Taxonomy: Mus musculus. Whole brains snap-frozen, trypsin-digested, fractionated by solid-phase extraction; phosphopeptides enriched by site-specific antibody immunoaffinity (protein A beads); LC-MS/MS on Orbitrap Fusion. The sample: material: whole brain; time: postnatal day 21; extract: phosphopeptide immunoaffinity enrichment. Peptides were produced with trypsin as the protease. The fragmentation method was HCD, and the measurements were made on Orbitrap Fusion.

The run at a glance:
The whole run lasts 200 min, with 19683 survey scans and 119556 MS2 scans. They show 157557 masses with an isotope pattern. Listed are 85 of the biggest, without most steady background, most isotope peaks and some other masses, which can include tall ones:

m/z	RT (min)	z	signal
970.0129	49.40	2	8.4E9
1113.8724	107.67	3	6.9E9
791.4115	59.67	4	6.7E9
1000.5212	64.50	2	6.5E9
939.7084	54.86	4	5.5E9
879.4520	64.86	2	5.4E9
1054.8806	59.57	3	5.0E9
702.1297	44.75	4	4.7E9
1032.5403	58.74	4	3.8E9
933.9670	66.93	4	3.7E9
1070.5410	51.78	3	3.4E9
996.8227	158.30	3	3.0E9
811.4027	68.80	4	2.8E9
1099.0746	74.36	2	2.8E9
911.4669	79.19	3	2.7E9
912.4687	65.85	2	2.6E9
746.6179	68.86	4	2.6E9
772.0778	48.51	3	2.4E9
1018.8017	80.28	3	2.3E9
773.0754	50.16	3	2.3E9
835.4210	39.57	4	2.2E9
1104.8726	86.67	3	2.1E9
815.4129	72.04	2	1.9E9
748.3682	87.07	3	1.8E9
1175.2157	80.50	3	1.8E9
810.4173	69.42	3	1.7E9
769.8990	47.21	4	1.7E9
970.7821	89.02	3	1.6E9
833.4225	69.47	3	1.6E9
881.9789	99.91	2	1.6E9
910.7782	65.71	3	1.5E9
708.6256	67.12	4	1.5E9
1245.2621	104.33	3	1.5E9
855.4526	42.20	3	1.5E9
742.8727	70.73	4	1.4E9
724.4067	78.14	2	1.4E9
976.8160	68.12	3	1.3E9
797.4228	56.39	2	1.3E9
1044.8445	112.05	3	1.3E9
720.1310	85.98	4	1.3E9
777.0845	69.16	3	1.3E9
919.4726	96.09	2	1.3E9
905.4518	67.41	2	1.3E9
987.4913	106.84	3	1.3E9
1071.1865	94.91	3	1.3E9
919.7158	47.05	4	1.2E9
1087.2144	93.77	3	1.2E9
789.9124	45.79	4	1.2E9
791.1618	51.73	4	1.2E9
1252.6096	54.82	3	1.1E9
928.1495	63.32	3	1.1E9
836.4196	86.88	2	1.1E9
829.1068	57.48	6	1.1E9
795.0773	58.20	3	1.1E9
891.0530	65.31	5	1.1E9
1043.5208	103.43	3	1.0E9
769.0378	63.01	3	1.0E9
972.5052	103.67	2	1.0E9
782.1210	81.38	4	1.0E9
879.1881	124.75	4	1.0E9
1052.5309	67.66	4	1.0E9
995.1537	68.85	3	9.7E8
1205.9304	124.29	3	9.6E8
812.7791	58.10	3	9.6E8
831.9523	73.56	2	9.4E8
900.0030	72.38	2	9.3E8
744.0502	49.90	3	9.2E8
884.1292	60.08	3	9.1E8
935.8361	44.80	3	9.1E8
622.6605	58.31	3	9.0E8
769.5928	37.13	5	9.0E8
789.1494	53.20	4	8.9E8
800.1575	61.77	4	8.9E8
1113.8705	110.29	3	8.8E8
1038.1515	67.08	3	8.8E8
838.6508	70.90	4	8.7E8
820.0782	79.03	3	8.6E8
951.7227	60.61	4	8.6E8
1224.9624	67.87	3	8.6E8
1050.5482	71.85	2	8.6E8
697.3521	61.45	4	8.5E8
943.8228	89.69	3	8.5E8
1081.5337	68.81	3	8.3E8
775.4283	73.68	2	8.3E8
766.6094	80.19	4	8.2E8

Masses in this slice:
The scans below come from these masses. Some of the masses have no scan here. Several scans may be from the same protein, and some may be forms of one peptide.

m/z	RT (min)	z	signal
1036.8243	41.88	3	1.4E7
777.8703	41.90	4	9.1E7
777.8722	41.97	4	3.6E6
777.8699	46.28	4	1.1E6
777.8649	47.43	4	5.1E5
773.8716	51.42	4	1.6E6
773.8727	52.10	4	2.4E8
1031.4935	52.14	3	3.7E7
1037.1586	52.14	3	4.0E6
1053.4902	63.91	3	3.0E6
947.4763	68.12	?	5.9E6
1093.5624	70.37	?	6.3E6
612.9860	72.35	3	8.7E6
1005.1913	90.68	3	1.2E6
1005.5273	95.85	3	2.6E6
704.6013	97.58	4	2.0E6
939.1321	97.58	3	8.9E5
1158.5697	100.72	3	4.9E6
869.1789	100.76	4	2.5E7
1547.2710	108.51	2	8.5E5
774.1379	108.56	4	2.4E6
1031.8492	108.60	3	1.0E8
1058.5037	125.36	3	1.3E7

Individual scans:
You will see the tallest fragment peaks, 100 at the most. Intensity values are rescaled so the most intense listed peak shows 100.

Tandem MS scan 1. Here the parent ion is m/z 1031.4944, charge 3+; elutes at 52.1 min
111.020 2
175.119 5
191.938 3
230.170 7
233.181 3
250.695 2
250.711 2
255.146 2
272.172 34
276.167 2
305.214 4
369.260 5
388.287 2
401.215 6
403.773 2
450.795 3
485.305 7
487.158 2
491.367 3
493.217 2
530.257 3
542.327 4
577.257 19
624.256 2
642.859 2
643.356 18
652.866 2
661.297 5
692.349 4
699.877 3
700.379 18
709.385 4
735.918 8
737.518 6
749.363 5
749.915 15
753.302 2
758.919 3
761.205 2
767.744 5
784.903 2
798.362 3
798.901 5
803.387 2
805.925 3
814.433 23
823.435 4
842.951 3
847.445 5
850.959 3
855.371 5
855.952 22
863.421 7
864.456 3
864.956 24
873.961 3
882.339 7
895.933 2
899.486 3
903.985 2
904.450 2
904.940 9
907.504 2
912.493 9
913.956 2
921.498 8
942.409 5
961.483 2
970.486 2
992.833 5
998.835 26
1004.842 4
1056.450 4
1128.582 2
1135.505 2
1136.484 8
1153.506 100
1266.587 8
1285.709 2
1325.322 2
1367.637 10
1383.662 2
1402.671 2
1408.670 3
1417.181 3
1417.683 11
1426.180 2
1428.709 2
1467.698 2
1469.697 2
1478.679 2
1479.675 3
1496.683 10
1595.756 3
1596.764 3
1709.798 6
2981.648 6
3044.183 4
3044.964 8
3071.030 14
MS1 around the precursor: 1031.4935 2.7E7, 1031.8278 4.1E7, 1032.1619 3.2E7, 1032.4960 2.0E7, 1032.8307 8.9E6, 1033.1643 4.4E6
Sequences that fit:
1. (tmtpro)-K(tmtpro)YS(ph)NSDNVETIPNSGHMEEPR	almost certain
Fragment annotation: 175.119: y1 +R; 272.172: y2 +P; 401.215: y3 +E; 530.257: y4 +E; 661.297: y5 +M; 798.362: y6 +H; 855.371: y7 +G; 942.409: y8 +S; 1056.450: y9 +N; 1153.506: y10 +P; 577.257: y10++; 1266.587: y11 +I; 1367.637: y12 +T; 1496.683: y13 +E; 1595.756: y14 +V; 1709.798: y15 +N; 737.518: b1 +(tmtpro)-K(tmtpro); 369.260: b1++; 450.795: b2++ +Y; 692.349: b6++; 749.363: b7++ +N; 798.901: b8++ +V; 863.421: b9++ +E; 913.956: b10++ +T; 970.486: b11++ +I; 255.146: y2-NH3; 1135.505: y10-H2O; 1136.484: y10-NH3; 1478.679: y13-H2O; 485.305: b3-H3PO4++; 542.327: b4-H3PO4++; 1285.709: b6-H3PO4; 643.356: b6-H3PO4++; 700.379: b7-H3PO4++; 749.915: b8-H3PO4++; 814.433: b9-H3PO4++; 864.956: b10-H3PO4++; 904.940: b10-H2O++; 921.498: b11-H3PO4++; 961.483: b11-H2O++; 998.835: precursor-H3PO4+++; 493.217: int PNSGH; 624.256: int PNSGHM; 305.214: cleaved tag; 1479.675: y13-H2O isotope; 1596.764: y14 isotope

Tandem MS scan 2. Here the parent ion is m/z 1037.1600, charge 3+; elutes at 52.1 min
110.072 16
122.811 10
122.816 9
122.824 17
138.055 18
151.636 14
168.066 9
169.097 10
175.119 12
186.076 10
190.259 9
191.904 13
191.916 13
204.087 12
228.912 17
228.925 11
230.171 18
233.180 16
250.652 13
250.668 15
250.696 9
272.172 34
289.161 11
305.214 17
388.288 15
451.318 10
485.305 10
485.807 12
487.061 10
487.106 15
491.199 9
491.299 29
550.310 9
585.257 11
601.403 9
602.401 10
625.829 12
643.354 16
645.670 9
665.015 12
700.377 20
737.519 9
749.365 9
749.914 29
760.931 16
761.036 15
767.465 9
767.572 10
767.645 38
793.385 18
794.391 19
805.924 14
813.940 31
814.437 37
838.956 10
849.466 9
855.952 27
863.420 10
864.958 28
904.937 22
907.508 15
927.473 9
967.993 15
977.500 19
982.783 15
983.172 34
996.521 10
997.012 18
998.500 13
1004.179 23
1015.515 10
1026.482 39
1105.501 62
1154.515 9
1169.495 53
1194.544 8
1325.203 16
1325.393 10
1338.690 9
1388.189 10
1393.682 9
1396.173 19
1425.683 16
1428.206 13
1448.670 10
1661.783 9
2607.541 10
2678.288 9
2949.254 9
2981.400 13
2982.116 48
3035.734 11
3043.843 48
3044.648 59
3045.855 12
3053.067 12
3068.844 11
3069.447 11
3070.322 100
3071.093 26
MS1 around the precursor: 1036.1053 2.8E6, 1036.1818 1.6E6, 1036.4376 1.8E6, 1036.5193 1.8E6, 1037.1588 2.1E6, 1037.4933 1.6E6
Sequences that fit:
1. (tmtpro)-K(tmtpro)YS(ph)NSDNVETIPNSGHM(ox)EEPR via the M+1 peak	more likely than not
Fragment annotation: 175.119: y1 +R; 272.172: y2 +P; 1169.495: y10; 585.257: y10++; 737.519: b1 +(tmtpro)-K(tmtpro); 749.365: b7++; 863.420: b9++ +VE; 1105.501: y10-CH4SO; 1448.670: y13-CH4SO; 1661.783: y15-CH4SO; 485.305: b3-H3PO4++; 625.829: b5-H2O++; 643.354: b6-H3PO4++; 700.377: b7-H3PO4++; 749.914: b8-H3PO4++; 814.437: b9-H3PO4++; 864.958: b10-H3PO4++; 904.937: b10-H2O++; 110.072: H immonium; 305.214: cleaved tag; 485.807: b3-H3PO4++ isotope

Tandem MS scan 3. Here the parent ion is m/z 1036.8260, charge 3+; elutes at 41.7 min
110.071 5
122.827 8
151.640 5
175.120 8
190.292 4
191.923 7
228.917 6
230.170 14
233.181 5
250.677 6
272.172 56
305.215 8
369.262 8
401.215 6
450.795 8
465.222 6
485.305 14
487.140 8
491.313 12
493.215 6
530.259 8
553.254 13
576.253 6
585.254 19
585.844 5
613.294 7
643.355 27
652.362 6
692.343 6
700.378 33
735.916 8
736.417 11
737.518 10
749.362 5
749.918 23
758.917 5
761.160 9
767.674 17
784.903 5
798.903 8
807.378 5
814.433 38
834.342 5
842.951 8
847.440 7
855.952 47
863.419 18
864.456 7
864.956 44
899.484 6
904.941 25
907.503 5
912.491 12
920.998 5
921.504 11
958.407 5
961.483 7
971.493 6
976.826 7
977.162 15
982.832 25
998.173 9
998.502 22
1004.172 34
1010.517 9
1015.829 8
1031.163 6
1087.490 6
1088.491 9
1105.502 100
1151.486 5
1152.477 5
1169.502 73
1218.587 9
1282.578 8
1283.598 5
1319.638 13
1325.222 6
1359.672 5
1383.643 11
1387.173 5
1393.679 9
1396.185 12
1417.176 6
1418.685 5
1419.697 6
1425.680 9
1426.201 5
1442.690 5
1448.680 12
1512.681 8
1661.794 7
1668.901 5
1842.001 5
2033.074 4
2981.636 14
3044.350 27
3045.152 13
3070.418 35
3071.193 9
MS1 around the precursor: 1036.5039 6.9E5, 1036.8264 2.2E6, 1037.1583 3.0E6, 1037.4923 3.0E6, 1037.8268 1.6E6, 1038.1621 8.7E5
Compared with scan 1, the neutral mass is about 15.99 Da heavier. Recurring here: scan 1's b6++, b7++, b8++, b9++, y1, y2, y3 and y4. Moved by the same mass, divided by the ion's charge: that scan's y8 to 958.407, y10 to 1169.502, y10++ to 585.254, y11 to 1282.578, y12 to 1383.643.
Sequences that fit:
1. (tmtpro)-K(tmtpro)YS(ph)NSDNVETIPNSGHM(ox)EEPR	highly likely
Fragment annotation: 175.120: y1 +R; 272.172: y2 +P; 401.215: y3 +E; 530.259: y4 +E; 958.407: y8; 1169.502: y10 +PN; 585.254: y10++; 1282.578: y11 +I; 1383.643: y12 +T; 1512.681: y13 +E; 737.518: b1 +(tmtpro)-K(tmtpro); 369.262: b1++; 450.795: b2++ +Y; 692.343: b6++; 749.362: b7++ +N; 798.903: b8++ +V; 863.419: b9++ +E; 613.294: y5-CH4SO; 807.378: y7-CH4SO; 1105.502: y10-CH4SO; 1151.486: y10-H2O; 1152.477: y10-NH3; 553.254: y10-CH4SO++; 576.253: y10-H2O++; 1218.587: y11-CH4SO; 1319.638: y12-CH4SO; 1448.680: y13-CH4SO; 1661.794: y15-CH4SO; 485.305: b3-H3PO4++; 585.844: b5-H3PO4++; 643.355: b6-H3PO4++; 700.378: b7-H3PO4++; 749.918: b8-H3PO4++; 814.433: b9-H3PO4++; 864.956: b10-H3PO4++; 904.941: b10-H2O++; 1842.001: b11-H3PO4; 921.504: b11-H3PO4++; 961.483: b11-H2O++; 1418.685: b20-H3PO4++; 1004.172: precursor-H3PO4+++; 493.215: int PNSGH; 110.071: H immonium; 305.215: cleaved tag

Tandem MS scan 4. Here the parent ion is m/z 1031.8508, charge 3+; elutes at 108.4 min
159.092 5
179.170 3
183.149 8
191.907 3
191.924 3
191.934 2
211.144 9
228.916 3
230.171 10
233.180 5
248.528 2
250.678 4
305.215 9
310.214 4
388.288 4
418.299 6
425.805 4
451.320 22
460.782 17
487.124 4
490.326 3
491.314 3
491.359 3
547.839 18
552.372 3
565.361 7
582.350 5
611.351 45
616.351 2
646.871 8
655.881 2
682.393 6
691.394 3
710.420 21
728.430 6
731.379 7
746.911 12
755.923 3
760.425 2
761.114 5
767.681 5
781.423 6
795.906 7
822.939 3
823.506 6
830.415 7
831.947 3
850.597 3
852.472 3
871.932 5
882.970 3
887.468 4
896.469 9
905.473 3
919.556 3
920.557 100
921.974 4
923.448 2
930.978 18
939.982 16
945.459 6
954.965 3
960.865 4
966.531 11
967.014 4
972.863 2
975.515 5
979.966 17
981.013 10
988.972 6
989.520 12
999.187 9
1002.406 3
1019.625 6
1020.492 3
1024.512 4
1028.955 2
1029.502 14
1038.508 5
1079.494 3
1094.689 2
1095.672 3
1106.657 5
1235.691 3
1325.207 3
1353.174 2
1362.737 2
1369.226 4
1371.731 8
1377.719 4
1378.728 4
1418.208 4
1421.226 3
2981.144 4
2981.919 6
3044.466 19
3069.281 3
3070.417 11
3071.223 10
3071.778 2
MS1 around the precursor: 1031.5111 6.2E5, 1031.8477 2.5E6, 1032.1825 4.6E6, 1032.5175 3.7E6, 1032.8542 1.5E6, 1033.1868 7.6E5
Sequences that fit:
1. (tmtpro)-LK(tmtpro)EDS(ph)EAES(ph)TESVPLVC(cam)K(tmtpro)	highly likely
Fragment annotation: 451.320: y1 +K(tmtpro); 611.351: y2 +C(cam); 710.420: y3 +V; 823.506: y4 +L; 920.557: y5 +P; 460.782: y5++; 1019.625: y6 +V; 1106.657: y7 +S; 1235.691: y8 +E; 418.299: b1 +(tmtpro)-L; 850.597: b2 +K(tmtpro); 425.805: b2++; 490.326: b3++ +E; 547.839: b4++ +D; 731.379: b7++ +S(ph)EA; 795.906: b8++ +E; 582.350: b5-H3PO4++; 646.871: b6-H3PO4++; 682.393: b7-H3PO4++; 746.911: b8-H3PO4++; 830.415: b9-H3PO4++; 945.459: b11-H3PO4++; 988.972: b12-H3PO4++; 1028.955: b12-H2O++; 1038.508: b13-H3PO4++; 999.187: precursor-H3PO4+++; 183.149: int PL-CO; 211.144: int PL; 310.214: int VPL; 305.215: cleaved tag

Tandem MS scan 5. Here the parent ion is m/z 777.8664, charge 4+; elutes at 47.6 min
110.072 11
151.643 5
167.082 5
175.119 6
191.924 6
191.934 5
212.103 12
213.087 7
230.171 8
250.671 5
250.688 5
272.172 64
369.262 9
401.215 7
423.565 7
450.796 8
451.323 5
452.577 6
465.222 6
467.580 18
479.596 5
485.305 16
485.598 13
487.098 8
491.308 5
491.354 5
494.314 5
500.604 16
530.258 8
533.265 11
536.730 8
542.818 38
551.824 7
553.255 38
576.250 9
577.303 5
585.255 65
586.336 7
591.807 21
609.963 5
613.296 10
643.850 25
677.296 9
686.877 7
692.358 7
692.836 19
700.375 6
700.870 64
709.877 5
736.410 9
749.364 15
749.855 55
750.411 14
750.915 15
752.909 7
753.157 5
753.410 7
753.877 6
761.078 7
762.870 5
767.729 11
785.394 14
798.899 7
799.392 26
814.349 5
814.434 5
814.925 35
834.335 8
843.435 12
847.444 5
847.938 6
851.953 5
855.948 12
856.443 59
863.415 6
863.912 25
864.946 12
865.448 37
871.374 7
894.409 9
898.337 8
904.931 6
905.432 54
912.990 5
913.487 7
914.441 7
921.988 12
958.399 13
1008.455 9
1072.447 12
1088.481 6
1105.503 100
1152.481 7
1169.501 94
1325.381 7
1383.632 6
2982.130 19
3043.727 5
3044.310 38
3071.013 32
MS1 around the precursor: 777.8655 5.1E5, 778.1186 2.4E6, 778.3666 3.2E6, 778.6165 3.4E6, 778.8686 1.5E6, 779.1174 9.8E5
The same neutral mass as scan 3, at another charge, but 6 min later. The peaks in common include that scan's y1, y2, y3, y4, y8, y10, y10++ and y12.
Sequences that fit:
1. (tmtpro)-K(tmtpro)YS(ph)NSDNVETIPNSGHM(ox)EEPR	highly likely
2. (tmtpro)-K(tmtpro)YSNS(ph)DNVETIPNSGHM(ox)EEPR	less likely
Fragment annotation, taking the likeliest candidate: 175.119: y1 +R; 272.172: y2 +P; 401.215: y3 +E; 530.258: y4 +E; 677.296: y5 +M(ox); 814.349: y6 +H; 871.374: y7 +G; 958.399: y8 +S; 1072.447: y9 +N; 536.730: y9++; 1169.501: y10 +P; 585.255: y10++; 1383.632: y12 +TI; 369.262: b1++ +(tmtpro)-K(tmtpro); 450.796: b2++ +Y; 749.364: b7++; 798.899: b8++ +V; 863.415: b9++ +E; 613.296: y5-CH4SO; 894.409: y8-CH4SO; 1008.455: y9-CH4SO; 1105.503: y10-CH4SO; 1152.481: y10-NH3; 553.255: y10-CH4SO++; 576.250: y10-H2O++; 485.305: b3-H3PO4++; 700.375: b7-H3PO4++; 814.434: b9-H3PO4++; 904.931: b10-H2O++; 905.432: b10-NH3++; 110.072: H immonium

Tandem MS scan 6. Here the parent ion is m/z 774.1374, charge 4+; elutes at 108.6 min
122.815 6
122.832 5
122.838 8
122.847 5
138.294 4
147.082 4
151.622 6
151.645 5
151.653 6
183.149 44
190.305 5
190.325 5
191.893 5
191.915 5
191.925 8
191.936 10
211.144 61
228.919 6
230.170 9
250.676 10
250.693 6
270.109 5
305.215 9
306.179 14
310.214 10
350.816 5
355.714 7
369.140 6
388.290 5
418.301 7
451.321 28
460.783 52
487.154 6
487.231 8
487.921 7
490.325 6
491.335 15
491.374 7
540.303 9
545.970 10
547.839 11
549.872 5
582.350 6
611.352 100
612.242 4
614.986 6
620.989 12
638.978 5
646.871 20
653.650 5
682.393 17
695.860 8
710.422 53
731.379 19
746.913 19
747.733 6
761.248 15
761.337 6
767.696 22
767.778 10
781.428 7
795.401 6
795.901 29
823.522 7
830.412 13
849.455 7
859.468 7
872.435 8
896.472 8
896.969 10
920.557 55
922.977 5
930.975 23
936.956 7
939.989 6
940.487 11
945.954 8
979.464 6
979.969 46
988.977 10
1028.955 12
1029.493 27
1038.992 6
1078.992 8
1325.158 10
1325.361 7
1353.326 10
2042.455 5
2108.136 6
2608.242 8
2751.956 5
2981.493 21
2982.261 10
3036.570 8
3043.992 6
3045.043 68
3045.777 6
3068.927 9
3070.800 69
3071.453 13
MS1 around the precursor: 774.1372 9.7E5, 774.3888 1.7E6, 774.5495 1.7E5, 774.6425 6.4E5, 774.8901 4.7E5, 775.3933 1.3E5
Same neutral mass as scan 4, at another charge and at about the same time. The peaks in common include scan 4's b4++, b7++, b8++, y1, y2, y3, y5 and y5++.
Sequences that fit:
1. (tmtpro)-LK(tmtpro)EDS(ph)EAES(ph)TESVPLVC(cam)K(tmtpro)	highly likely
Fragment annotation: 451.321: y1 +K(tmtpro); 611.352: y2 +C(cam); 306.179: y2++; 710.422: y3 +V; 355.714: y3++; 920.557: y5 +PL; 460.783: y5++; 418.301: b1 +(tmtpro)-L; 490.325: b3++ +K(tmtpro)E; 547.839: b4++ +D; 695.860: b6++ +S(ph)E; 731.379: b7++ +A; 795.901: b8++ +E; 582.350: b5-H3PO4++; 646.871: b6-H3PO4++; 682.393: b7-H3PO4++; 746.913: b8-H3PO4++; 830.412: b9-H3PO4++; 988.977: b12-H3PO4++; 1028.955: b12-H2O++; 1078.992: b13-NH3++; 310.214: int VPL; 305.215: cleaved tag

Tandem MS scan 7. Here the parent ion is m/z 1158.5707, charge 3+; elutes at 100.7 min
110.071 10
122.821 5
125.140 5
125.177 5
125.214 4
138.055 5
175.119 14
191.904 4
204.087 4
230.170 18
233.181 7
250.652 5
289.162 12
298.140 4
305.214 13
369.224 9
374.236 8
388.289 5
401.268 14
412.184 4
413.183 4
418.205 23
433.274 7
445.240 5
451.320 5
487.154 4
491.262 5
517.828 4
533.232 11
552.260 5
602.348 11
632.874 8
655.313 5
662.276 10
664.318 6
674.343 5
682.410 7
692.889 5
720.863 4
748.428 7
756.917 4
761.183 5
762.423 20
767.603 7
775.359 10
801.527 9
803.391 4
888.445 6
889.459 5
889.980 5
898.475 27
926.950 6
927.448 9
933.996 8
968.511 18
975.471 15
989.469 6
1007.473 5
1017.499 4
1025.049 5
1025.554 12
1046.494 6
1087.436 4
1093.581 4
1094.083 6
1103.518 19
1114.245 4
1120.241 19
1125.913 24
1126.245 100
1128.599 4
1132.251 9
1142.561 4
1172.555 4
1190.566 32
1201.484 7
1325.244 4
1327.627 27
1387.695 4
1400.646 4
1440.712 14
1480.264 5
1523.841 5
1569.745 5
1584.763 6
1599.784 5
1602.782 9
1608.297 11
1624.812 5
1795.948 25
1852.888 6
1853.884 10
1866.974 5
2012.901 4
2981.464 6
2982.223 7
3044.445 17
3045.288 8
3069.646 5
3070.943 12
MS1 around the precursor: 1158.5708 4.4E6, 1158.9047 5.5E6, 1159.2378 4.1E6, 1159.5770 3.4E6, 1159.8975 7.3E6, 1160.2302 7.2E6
Sequences that fit:
1. (tmtpro)-S(ph)IDK(tmtpro)TEVC(cam)PWEIHSQSLLEDENR	almost certain
Fragment annotation: 175.119: y1 +R; 289.162: y2 +N; 418.205: y3 +E; 533.232: y4 +D; 662.276: y5 +E; 775.359: y6 +L; 888.445: y7 +L; 975.471: y8 +S; 1190.566: y10 +SQ; 1327.627: y11 +H; 664.318: y11++; 1440.712: y12 +I; 720.863: y12++; 1569.745: y13 +E; 1852.888: y15 +PW; 926.950: y15++; 2012.901: y16 +C(cam); 1387.695: y20++; 1017.499: b11++; 1142.561: b13++ +IH; 1172.555: y10-H2O; 655.313: y11-H2O++; 602.348: b3-H3PO4; 517.828: b4-H3PO4++; 632.874: b6-H3PO4++; 682.410: b7-H3PO4++; 1523.841: b8-H3PO4; 762.423: b8-H3PO4++; 968.511: b11-H3PO4++; 1025.049: b12-H3PO4++; 1093.581: b13-H3PO4++; 1584.763: b21-NH3++; 1125.913: precursor-H3PO4+++; 413.183: int PWE; 110.071: H immonium; 305.214: cleaved tag; 927.448: y15++ isotope; 1094.083: b13-H3PO4++ isotope; 1853.884: y15 isotope

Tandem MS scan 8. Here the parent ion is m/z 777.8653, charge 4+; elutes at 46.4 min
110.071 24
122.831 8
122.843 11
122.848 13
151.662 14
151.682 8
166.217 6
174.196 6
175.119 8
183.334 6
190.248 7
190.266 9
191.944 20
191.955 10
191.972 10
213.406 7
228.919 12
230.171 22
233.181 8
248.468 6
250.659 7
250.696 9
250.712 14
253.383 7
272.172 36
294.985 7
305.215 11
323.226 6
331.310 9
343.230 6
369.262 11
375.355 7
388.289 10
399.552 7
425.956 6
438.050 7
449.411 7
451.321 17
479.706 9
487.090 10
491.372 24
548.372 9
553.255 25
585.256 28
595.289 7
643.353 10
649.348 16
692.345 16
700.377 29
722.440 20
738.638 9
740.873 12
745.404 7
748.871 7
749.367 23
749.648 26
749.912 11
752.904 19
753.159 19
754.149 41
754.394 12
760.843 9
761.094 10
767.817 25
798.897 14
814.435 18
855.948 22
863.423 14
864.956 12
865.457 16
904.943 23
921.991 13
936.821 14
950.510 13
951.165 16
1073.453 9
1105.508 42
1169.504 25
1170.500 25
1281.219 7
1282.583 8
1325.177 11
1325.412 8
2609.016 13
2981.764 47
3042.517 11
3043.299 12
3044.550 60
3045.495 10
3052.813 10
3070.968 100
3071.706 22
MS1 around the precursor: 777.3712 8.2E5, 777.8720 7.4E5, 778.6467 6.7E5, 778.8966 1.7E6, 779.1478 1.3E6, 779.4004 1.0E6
The same precursor as scan 5. Recurring here: scan 5's b1++, b7++, b8++, b9++, y1, y2, y10 and y10++.
Sequences that fit:
1. (tmtpro)-K(tmtpro)YS(ph)NSDNVETIPNSGHM(ox)EEPR	about even
2. (tmtpro)-K(tmtpro)YSNS(ph)DNVETIPNSGHM(ox)EEPR	less likely
Fragment annotation, taking the likeliest candidate: 175.119: y1 +R; 272.172: y2 +P; 479.706: y8++; 1169.504: y10 +PN; 585.256: y10++; 1282.583: y11 +I; 369.262: b1++ +(tmtpro)-K(tmtpro); 692.345: b6++; 749.367: b7++ +N; 798.897: b8++ +V; 863.423: b9++ +E; 1105.508: y10-CH4SO; 553.255: y10-CH4SO++; 643.353: b6-H3PO4++; 700.377: b7-H3PO4++; 749.912: b8-H3PO4++; 814.435: b9-H3PO4++; 864.956: b10-H3PO4++; 904.943: b10-H2O++; 110.071: H immonium; 305.215: cleaved tag; 865.457: b10-H3PO4++ isotope; 1170.500: y10 isotope

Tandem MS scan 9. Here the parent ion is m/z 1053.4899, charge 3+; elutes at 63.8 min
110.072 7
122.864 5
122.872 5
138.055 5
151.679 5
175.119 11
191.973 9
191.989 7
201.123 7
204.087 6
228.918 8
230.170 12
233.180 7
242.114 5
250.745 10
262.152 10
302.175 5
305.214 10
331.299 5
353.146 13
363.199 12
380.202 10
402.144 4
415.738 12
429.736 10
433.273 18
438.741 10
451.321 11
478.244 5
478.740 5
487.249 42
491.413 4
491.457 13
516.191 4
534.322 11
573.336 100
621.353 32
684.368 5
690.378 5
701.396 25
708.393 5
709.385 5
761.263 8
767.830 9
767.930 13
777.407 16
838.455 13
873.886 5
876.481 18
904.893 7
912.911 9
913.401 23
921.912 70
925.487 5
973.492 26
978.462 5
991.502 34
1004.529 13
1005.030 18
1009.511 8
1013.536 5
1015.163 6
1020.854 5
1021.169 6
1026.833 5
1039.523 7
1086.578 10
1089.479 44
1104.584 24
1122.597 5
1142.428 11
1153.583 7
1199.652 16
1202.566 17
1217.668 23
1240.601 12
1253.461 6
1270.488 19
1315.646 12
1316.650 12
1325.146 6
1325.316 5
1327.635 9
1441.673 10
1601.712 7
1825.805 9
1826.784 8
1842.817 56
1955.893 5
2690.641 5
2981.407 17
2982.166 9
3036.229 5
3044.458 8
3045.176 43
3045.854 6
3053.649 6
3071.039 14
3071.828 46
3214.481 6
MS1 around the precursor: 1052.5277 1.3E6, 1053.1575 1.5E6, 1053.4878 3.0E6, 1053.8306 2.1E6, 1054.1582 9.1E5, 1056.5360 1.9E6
Sequences that fit:
1. (tmtpro)-QTSSS(ph)VDIIPGSC(cam)NSSNNSHQPLTSR via the M+1 peak	more likely than not
2. (tmtpro)-QTSS(ph)SVDIIPGSC(cam)NSSNNSHQPLTSR via the M+1 peak	less likely
Fragment annotation, taking the likeliest candidate: 175.119: y1 +R; 262.152: y2 +S; 363.199: y3 +T; 573.336: y5 +PL; 701.396: y6 +Q; 838.455: y7 +H; 925.487: y8 +S; 1039.523: y9 +N; 1153.583: y10 +N; 1240.601: y11 +S; 1327.635: y12 +S; 1441.673: y13 +N; 1601.712: y14 +C(cam); 1842.817: y17 +PGS; 921.912: y17++; 1955.893: y18 +I; 978.462: y18++; 433.273: b1 +(tmtpro)-Q; 534.322: b2 +T; 621.353: b3 +S; 1089.479: b7; 1202.566: b8 +I; 1315.646: b9 +I; 684.368: y6-NH3; 1825.805: y17-NH3; 912.911: y17-H2O++; 913.401: y17-NH3++; 690.378: b4-H2O; 777.407: b5-H3PO4; 876.481: b6-H3PO4; 991.502: b7-H3PO4; 1104.584: b8-H3PO4; 1217.668: b9-H3PO4; 242.114: int PGS; 402.144: int PGSC(cam); 516.191: int PGSC(cam)N; 110.072: H immonium; 305.214: cleaved tag; 1316.650: b9 isotope

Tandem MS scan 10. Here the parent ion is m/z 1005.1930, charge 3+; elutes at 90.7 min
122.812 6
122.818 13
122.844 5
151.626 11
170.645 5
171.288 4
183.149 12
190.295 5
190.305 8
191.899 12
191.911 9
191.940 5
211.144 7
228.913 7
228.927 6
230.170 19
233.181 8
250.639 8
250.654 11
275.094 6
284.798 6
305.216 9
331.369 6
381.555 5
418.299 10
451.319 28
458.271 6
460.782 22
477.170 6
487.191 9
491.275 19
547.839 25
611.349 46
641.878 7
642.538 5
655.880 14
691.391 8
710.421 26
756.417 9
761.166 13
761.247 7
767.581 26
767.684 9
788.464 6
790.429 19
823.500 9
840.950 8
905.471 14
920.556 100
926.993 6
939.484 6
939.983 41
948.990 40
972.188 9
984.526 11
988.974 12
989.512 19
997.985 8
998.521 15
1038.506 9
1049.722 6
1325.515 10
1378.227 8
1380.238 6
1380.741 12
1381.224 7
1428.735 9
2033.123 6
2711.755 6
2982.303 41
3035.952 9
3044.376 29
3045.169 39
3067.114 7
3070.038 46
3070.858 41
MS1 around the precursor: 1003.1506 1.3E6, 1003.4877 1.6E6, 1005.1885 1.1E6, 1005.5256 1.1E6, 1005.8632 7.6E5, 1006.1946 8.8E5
Relative to scan 6, this peptide measures about 79.96 Da lighter. The peaks in common include that scan's b1, b4++, y1, y2, y3, y5 and y5++. Shifted by that mass, divided by the ion's charge: that scan's b6++ to 655.880, b7++ to 691.391.
Sequences that fit:
1. (tmtpro)-LK(tmtpro)EDSEAES(ph)TESVPLVC(cam)K(tmtpro)	highly likely
Fragment annotation: 451.319: y1 +K(tmtpro); 611.349: y2 +C(cam); 710.421: y3 +V; 823.500: y4 +L; 920.556: y5 +P; 460.782: y5++; 418.299: b1 +(tmtpro)-L; 547.839: b4++ +K(tmtpro)ED; 655.880: b6++ +SE; 691.391: b7++ +A; 997.985: b12++; 790.429: b9-H3PO4++; 840.950: b10-H3PO4++; 905.471: b11-H3PO4++; 948.990: b12-H3PO4++; 988.974: b12-H2O++; 998.521: b13-H3PO4++; 1038.506: b13-H2O++; 305.216: cleaved tag

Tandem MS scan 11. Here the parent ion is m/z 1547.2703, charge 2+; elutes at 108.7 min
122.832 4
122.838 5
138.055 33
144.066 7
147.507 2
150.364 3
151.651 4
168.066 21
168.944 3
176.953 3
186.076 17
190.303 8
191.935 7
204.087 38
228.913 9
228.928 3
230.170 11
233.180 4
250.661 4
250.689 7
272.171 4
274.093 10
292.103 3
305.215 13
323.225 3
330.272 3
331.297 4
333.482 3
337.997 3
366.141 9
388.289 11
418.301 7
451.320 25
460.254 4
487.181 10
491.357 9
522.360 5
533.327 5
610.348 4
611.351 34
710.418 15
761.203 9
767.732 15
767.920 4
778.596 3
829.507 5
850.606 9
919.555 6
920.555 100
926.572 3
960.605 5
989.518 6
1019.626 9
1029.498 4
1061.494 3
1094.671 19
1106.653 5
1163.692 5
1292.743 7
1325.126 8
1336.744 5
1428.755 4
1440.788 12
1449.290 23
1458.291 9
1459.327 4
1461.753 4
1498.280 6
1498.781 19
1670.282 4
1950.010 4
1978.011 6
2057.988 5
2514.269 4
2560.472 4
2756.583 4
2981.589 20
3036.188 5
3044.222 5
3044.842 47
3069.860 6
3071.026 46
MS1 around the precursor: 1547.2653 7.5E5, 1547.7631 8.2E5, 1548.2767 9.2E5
The same neutral mass as scan 4, at another charge and at about the same time. The peaks in common include scan 4's b1, b2, y1, y2, y3, y5, y6 and y7.
Sequences that fit:
1. (tmtpro)-LK(tmtpro)EDS(ph)EAES(ph)TESVPLVC(cam)K(tmtpro)	almost certain
Fragment annotation: 451.320: y1 +K(tmtpro); 611.351: y2 +C(cam); 710.418: y3 +V; 920.555: y5 +PL; 1019.626: y6 +V; 1106.653: y7 +S; 1336.744: y9 +TE; 418.301: b1 +(tmtpro)-L; 850.606: b2 +K(tmtpro); 1094.671: b4 +ED; 1461.753: b7 +S(ph)EA; 1163.692: b5-H3PO4; 1292.743: b6-H3PO4; 1498.280: precursor-H3PO4++; 305.215: cleaved tag; 1498.781: precursor-H3PO4++ isotope

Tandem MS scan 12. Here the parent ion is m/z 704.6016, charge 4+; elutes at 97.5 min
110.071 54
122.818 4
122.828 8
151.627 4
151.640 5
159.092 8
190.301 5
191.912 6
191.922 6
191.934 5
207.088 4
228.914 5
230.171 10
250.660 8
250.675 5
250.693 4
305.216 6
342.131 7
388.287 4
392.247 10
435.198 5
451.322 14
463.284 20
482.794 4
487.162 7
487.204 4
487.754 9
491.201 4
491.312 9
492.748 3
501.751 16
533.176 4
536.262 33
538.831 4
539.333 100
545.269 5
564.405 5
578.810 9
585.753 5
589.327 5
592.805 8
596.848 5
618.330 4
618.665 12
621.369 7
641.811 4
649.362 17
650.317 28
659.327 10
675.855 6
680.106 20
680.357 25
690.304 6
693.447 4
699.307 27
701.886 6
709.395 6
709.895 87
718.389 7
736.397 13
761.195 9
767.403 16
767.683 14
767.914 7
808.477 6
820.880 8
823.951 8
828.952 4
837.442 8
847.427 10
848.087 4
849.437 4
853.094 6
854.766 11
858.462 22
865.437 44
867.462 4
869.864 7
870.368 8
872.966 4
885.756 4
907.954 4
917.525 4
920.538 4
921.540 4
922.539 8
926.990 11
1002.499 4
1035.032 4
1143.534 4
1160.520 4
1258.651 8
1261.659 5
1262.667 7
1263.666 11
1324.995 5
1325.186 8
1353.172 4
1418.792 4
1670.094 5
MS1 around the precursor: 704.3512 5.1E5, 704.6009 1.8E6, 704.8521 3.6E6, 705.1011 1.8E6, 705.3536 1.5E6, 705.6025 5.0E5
Sequences that fit:
1. (tmtpro)-SAWSEHS(ph)LDPEDIRDELK(tmtpro)	almost certain
Fragment annotation: 451.322: y1 +K(tmtpro); 564.405: y2 +L; 693.447: y3 +E; 808.477: y4 +D; 482.794: y5++ +R; 539.333: y6++ +I; 596.848: y7++ +D; 1418.792: y9 +PE; 709.895: y9++; 767.403: y10++ +D; 823.951: y11++ +L; 392.247: b1 +(tmtpro)-S; 463.284: b2 +A; 649.362: b3 +W; 736.397: b4 +S; 865.437: b5 +E; 1002.499: b6 +H; 501.751: b6++; 699.307: b9++ +S(ph)LD; 869.864: b12++ +PED; 858.462: y12-H3PO4++; 926.990: y13-H3PO4++; 1035.032: y15-H3PO4++; 718.389: b4-H2O; 847.427: b5-H2O; 492.748: b6-H2O++; 536.262: b7-H3PO4++; 592.805: b8-H3PO4++; 650.317: b9-H3PO4++; 690.304: b9-H2O++; 820.880: b12-H3PO4++; 621.369: a3; 837.442: a5; 680.106: precursor-H3PO4++++; 342.131: int DPE; 533.176: int HS(ph)LD; 110.071: H immonium; 159.092: W immonium; 305.216: cleaved tag; 680.357: precursor-H3PO4++++ isotope; 870.368: b12++ isotope

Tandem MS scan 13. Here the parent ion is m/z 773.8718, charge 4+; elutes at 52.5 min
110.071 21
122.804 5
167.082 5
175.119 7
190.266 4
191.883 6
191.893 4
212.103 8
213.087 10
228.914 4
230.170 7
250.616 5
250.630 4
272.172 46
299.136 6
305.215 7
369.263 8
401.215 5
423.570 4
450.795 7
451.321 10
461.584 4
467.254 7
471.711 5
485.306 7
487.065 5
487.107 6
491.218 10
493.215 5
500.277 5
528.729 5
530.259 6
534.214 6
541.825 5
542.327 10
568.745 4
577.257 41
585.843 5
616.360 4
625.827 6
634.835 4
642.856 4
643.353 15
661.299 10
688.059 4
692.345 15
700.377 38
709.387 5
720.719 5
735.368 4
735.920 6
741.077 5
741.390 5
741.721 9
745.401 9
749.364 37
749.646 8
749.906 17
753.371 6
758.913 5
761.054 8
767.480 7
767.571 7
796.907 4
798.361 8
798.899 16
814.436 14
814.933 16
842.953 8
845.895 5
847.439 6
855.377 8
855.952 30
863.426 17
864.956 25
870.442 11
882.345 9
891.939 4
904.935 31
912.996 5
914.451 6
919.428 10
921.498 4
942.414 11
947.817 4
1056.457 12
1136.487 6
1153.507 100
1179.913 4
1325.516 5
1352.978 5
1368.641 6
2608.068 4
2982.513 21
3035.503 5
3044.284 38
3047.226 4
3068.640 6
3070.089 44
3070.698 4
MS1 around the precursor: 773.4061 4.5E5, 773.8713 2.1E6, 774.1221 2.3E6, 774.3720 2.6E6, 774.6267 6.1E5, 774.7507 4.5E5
The same neutral mass as scan 1, at another charge and at about the same time. Recurring here: scan 1's y4, y5, y6, y7, y8, y9, y10 and y10++.
Sequences that fit:
1. (tmtpro)-K(tmtpro)YS(ph)NSDNVETIPNSGHMEEPR	almost certain
Fragment annotation: 175.119: y1 +R; 272.172: y2 +P; 401.215: y3 +E; 530.259: y4 +E; 661.299: y5 +M; 798.361: y6 +H; 855.377: y7 +G; 942.414: y8 +S; 471.711: y8++; 1056.457: y9 +N; 528.729: y9++; 1153.507: y10 +P; 577.257: y10++; 369.263: b1++ +(tmtpro)-K(tmtpro); 450.795: b2++ +Y; 634.835: b5++ +S(ph)NS; 692.345: b6++ +D; 749.364: b7++ +N; 798.899: b8++ +V; 863.426: b9++ +E; 1136.487: y10-NH3; 568.745: y10-NH3++; 485.306: b3-H3PO4++; 542.327: b4-H3PO4++; 585.843: b5-H3PO4++; 625.827: b5-H2O++; 643.353: b6-H3PO4++; 700.377: b7-H3PO4++; 749.906: b8-H3PO4++; 814.436: b9-H3PO4++; 864.956: b10-H3PO4++; 904.935: b10-H2O++; 921.498: b11-H3PO4++; 212.103: int PN; 299.136: int PNS; 493.215: int PNSGH; 110.071: H immonium; 305.215: cleaved tag; 814.933: b9-H3PO4++ isotope

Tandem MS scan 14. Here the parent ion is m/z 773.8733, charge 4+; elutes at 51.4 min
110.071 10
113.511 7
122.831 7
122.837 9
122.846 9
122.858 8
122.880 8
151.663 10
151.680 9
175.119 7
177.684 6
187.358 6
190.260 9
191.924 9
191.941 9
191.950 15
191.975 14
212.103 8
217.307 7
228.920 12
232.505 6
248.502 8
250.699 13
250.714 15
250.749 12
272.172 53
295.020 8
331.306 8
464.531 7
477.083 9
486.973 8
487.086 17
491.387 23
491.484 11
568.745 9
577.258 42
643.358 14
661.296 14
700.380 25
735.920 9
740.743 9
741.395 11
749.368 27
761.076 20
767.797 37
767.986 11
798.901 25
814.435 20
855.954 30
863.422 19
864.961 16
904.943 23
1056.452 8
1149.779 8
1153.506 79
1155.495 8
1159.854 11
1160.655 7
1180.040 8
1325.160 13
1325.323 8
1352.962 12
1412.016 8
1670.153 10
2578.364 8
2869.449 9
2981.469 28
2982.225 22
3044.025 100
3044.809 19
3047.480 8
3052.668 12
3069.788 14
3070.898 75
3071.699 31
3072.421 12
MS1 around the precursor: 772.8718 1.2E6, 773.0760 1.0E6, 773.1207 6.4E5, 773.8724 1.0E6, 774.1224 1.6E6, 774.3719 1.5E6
Same neutral mass as scan 1, in a different charge state. Recurring here: scan 1's b8++, b9++, y1, y2, y5, y9, y10 and y10++.
Sequences that fit:
1. (tmtpro)-K(tmtpro)YS(ph)NSDNVETIPNSGHMEEPR	about even
2. (tmtpro)-K(tmtpro)YSNS(ph)DNVETIPNSGHMEEPR	about even
Fragment annotation, taking the likeliest candidate: 175.119: y1 +R; 272.172: y2 +P; 661.296: y5 +MEE; 1056.452: y9; 1153.506: y10 +P; 577.258: y10++; 749.368: b7++; 798.901: b8++ +V; 863.422: b9++ +E; 568.745: y10-NH3++; 643.358: b6-H3PO4++; 700.380: b7-H3PO4++; 814.435: b9-H3PO4++; 864.961: b10-H3PO4++; 904.943: b10-H2O++; 110.071: H immonium

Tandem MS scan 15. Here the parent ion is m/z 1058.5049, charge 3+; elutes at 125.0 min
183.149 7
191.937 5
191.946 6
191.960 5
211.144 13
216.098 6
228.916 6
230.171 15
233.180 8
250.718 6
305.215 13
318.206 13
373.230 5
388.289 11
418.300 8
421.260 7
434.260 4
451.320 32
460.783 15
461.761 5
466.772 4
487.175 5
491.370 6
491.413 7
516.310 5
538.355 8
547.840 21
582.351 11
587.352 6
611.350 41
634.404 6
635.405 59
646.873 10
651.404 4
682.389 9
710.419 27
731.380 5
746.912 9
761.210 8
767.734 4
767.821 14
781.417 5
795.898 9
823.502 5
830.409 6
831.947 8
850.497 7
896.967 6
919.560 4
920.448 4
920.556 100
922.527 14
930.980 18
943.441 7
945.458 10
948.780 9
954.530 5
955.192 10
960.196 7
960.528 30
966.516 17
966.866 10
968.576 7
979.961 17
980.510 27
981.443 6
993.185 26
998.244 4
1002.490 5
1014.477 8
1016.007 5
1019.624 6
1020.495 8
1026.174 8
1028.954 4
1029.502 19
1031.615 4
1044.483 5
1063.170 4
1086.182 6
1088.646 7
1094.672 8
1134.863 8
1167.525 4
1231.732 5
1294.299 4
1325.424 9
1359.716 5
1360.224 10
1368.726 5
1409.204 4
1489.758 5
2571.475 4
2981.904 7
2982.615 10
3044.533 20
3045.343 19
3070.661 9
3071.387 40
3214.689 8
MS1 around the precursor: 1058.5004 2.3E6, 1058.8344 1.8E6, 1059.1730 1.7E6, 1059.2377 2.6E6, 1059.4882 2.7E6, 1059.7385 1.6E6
Compared with scan 4, this peptide measures about 79.96 Da heavier. The peaks in common include that scan's b8++, y1, y2, y3, y4, y5, y5++ and y6.
Sequences that fit:
1. (tmtpro)-LK(tmtpro)EDS(ph)EAES(ph)TES(ph)VPLVC(cam)K(tmtpro)	highly likely
2. (tmtpro)-LK(tmtpro)EDS(ph)EAEST(ph)ES(ph)VPLVC(cam)K(tmtpro)	less likely
Fragment annotation, taking the likeliest candidate: 451.320: y1 +K(tmtpro); 611.350: y2 +C(cam); 710.419: y3 +V; 823.502: y4 +L; 920.556: y5 +P; 460.783: y5++; 1019.624: y6 +V; 418.300: b1 +(tmtpro)-L; 1094.672: b4 +K(tmtpro)ED; 547.840: b4++; 731.380: b7++ +S(ph)EA; 795.898: b8++ +E; 1088.646: y7-H3PO4; 582.351: b5-H3PO4++; 646.873: b6-H3PO4++; 682.389: b7-H3PO4++; 746.912: b8-H3PO4++; 830.409: b9-H3PO4++; 945.458: b11-H3PO4++; 1028.954: b12-H3PO4++; 305.215: cleaved tag

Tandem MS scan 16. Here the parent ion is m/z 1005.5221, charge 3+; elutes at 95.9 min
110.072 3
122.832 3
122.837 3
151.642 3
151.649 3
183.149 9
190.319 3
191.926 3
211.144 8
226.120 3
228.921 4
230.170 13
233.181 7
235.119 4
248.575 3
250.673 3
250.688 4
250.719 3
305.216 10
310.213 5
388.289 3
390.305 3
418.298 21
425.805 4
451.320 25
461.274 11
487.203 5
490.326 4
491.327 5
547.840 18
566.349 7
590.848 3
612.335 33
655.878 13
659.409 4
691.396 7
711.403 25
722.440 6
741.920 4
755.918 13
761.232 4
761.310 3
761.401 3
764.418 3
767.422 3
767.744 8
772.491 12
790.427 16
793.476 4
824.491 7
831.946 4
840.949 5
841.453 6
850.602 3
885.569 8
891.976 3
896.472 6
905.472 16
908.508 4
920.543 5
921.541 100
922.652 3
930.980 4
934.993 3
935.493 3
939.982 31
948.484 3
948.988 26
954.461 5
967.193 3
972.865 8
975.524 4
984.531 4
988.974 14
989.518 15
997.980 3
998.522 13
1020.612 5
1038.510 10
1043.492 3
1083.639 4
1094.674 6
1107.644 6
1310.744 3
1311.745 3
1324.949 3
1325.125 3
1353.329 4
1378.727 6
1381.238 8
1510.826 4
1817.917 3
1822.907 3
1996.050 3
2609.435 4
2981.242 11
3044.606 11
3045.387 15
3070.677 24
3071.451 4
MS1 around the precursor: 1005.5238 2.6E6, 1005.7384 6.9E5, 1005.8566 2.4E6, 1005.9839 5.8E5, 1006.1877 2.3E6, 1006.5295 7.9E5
Sequences that fit:
1. (tmtpro)-LK(tmtpro)EDSEAES(ph)TESVPLVC(cam)K(tmtpro) via the M+1 peak	highly likely
2. (tmtpro)-LK(tmtpro)EDSEAEST(ph)ESVPLVC(cam)K(tmtpro) via the M+1 peak	less likely
Fragment annotation, taking the likeliest candidate: 451.320: y1 +K(tmtpro); 418.298: b1 +(tmtpro)-L; 850.602: b2 +K(tmtpro); 425.805: b2++; 490.326: b3++ +E; 1094.674: b4 +D; 547.840: b4++; 1310.744: b6 +SE; 655.878: b6++; 691.396: b7++ +A; 1510.826: b8 +E; 755.918: b8++; 954.461: b11++ +S(ph)TE; 997.980: b12++ +S; 790.427: b9-H3PO4++; 840.949: b10-H3PO4++; 905.472: b11-H3PO4++; 948.988: b12-H3PO4++; 988.974: b12-H2O++; 1996.050: b13-H3PO4; 998.522: b13-H3PO4++; 1038.510: b13-H2O++; 390.305: a1; 310.213: int VPL; 305.216: cleaved tag; 841.453: b10-H3PO4++ isotope; 1311.745: b6 isotope

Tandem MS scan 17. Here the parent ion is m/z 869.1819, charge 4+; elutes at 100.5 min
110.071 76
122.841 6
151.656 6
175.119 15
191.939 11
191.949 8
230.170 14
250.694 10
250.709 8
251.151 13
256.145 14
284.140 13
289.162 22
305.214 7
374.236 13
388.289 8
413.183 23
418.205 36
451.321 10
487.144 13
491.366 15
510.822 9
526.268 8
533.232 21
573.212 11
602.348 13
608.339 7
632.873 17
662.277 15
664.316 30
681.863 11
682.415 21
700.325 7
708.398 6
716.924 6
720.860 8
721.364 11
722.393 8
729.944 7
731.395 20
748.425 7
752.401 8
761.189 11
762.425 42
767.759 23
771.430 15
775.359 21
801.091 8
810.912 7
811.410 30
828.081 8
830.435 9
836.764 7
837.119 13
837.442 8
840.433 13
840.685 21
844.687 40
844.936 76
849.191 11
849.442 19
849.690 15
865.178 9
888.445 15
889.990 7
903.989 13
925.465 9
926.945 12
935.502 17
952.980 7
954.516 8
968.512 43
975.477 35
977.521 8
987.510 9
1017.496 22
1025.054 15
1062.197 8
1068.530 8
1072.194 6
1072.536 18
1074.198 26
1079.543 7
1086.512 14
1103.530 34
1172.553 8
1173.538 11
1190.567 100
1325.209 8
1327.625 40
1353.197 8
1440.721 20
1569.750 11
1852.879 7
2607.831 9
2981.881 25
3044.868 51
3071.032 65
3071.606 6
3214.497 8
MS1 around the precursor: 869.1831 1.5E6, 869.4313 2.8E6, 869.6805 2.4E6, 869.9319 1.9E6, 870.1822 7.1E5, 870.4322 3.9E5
Same neutral mass as scan 7, at another charge and at about the same time. Shared peaks include scan 7's y10, y11, y11++, y12, y12++, y13, y15 and y15++.
Sequences that fit:
1. (tmtpro)-S(ph)IDK(tmtpro)TEVC(cam)PWEIHSQSLLEDENR	almost certain
Fragment annotation: 175.119: y1 +R; 289.162: y2 +N; 418.205: y3 +E; 533.232: y4 +D; 662.277: y5 +E; 775.359: y6 +L; 888.445: y7 +L; 975.477: y8 +S; 1103.530: y9 +Q; 1190.567: y10 +S; 1327.625: y11 +H; 664.316: y11++; 1440.721: y12 +I; 720.860: y12++; 1569.750: y13 +E; 1852.879: y15 +PW; 926.945: y15++; 925.465: y20+++; 700.325: b3 +(tmtpro)-S(ph)ID; 681.863: b6++ +K(tmtpro)TE; 731.395: b7++ +V; 811.410: b8++ +C(cam); 952.980: b10++ +PW; 1017.496: b11++ +E; 1086.512: y9-NH3; 1172.553: y10-H2O; 1173.538: y10-NH3; 602.348: b3-H3PO4; 608.339: b5-H2O++; 632.873: b6-H3PO4++; 682.415: b7-H3PO4++; 722.393: b7-H2O++; 762.425: b8-H3PO4++; 903.989: b10-H3PO4++; 968.512: b11-H3PO4++; 1025.054: b12-H3PO4++; 844.687: precursor-H3PO4++++; 251.151: int IH; 256.145: int PW-CO; 284.140: int PW; 413.183: int PWE; 526.268: int PWEI; 573.212: int C(cam)PWE; 110.071: H immonium; 305.214: cleaved tag; 721.364: y12++ isotope; 844.936: precursor-H3PO4++++ isotope

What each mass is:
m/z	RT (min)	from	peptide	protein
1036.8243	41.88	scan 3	(tmtpro)-K(tmtpro)YS(ph)NSDNVETIPNSGHM(ox)EEPR	Gpr158
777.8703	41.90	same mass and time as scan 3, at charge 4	(tmtpro)-K(tmtpro)YS(ph)NSDNVETIPNSGHM(ox)EEPR	Gpr158
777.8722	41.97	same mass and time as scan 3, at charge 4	(tmtpro)-K(tmtpro)YS(ph)NSDNVETIPNSGHM(ox)EEPR	Gpr158
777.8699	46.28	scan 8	(tmtpro)-K(tmtpro)YS(ph)NSDNVETIPNSGHM(ox)EEPR (site uncertain)	Gpr158
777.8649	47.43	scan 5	(tmtpro)-K(tmtpro)YS(ph)NSDNVETIPNSGHM(ox)EEPR (site uncertain)	Gpr158
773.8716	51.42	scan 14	(tmtpro)-K(tmtpro)YS(ph)NSDNVETIPNSGHMEEPR (site uncertain)	Gpr158
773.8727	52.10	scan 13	(tmtpro)-K(tmtpro)YS(ph)NSDNVETIPNSGHMEEPR	Gpr158
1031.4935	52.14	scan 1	(tmtpro)-K(tmtpro)YS(ph)NSDNVETIPNSGHMEEPR	Gpr158
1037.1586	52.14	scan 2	(tmtpro)-K(tmtpro)YS(ph)NSDNVETIPNSGHM(ox)EEPR via the M+1 peak (uncertain)	Gpr158, if the peptide is right
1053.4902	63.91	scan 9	(tmtpro)-QTSSS(ph)VDIIPGSC(cam)NSSNNSHQPLTSR via the M+1 peak (site uncertain)	Gpr158
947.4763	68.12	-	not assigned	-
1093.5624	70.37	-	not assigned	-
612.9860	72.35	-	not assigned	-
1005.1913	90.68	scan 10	(tmtpro)-LK(tmtpro)EDSEAES(ph)TESVPLVC(cam)K(tmtpro)	Gpr158
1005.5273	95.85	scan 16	(tmtpro)-LK(tmtpro)EDSEAES(ph)TESVPLVC(cam)K(tmtpro) via the M+1 peak (site uncertain)	Gpr158
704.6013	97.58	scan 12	(tmtpro)-SAWSEHS(ph)LDPEDIRDELK(tmtpro)	Gpr158
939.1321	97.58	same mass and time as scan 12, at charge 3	(tmtpro)-SAWSEHS(ph)LDPEDIRDELK(tmtpro)	Gpr158
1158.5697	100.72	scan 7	(tmtpro)-S(ph)IDK(tmtpro)TEVC(cam)PWEIHSQSLLEDENR	Gpr158
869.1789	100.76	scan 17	(tmtpro)-S(ph)IDK(tmtpro)TEVC(cam)PWEIHSQSLLEDENR	Gpr158
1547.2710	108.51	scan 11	(tmtpro)-LK(tmtpro)EDS(ph)EAES(ph)TESVPLVC(cam)K(tmtpro)	Gpr158
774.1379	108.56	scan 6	(tmtpro)-LK(tmtpro)EDS(ph)EAES(ph)TESVPLVC(cam)K(tmtpro)	Gpr158
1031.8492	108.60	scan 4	(tmtpro)-LK(tmtpro)EDS(ph)EAES(ph)TESVPLVC(cam)K(tmtpro)	Gpr158
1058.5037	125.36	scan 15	(tmtpro)-LK(tmtpro)EDS(ph)EAES(ph)TES(ph)VPLVC(cam)K(tmtpro) (site uncertain)	Gpr158

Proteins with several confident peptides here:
- Scans 1, 3, 4, 5, 6, 7, 8, 9, 10, 11, 12, 13, 14, 15, 16 and 17: 5 peptides of Metabotropic glycine receptor (Gpr158, Q8C419). These scans cover residues 702-719, 861-878, 942-962, 1059-1081 and 1137-1162 of its 1200 residues. Scan 2 may belong here too.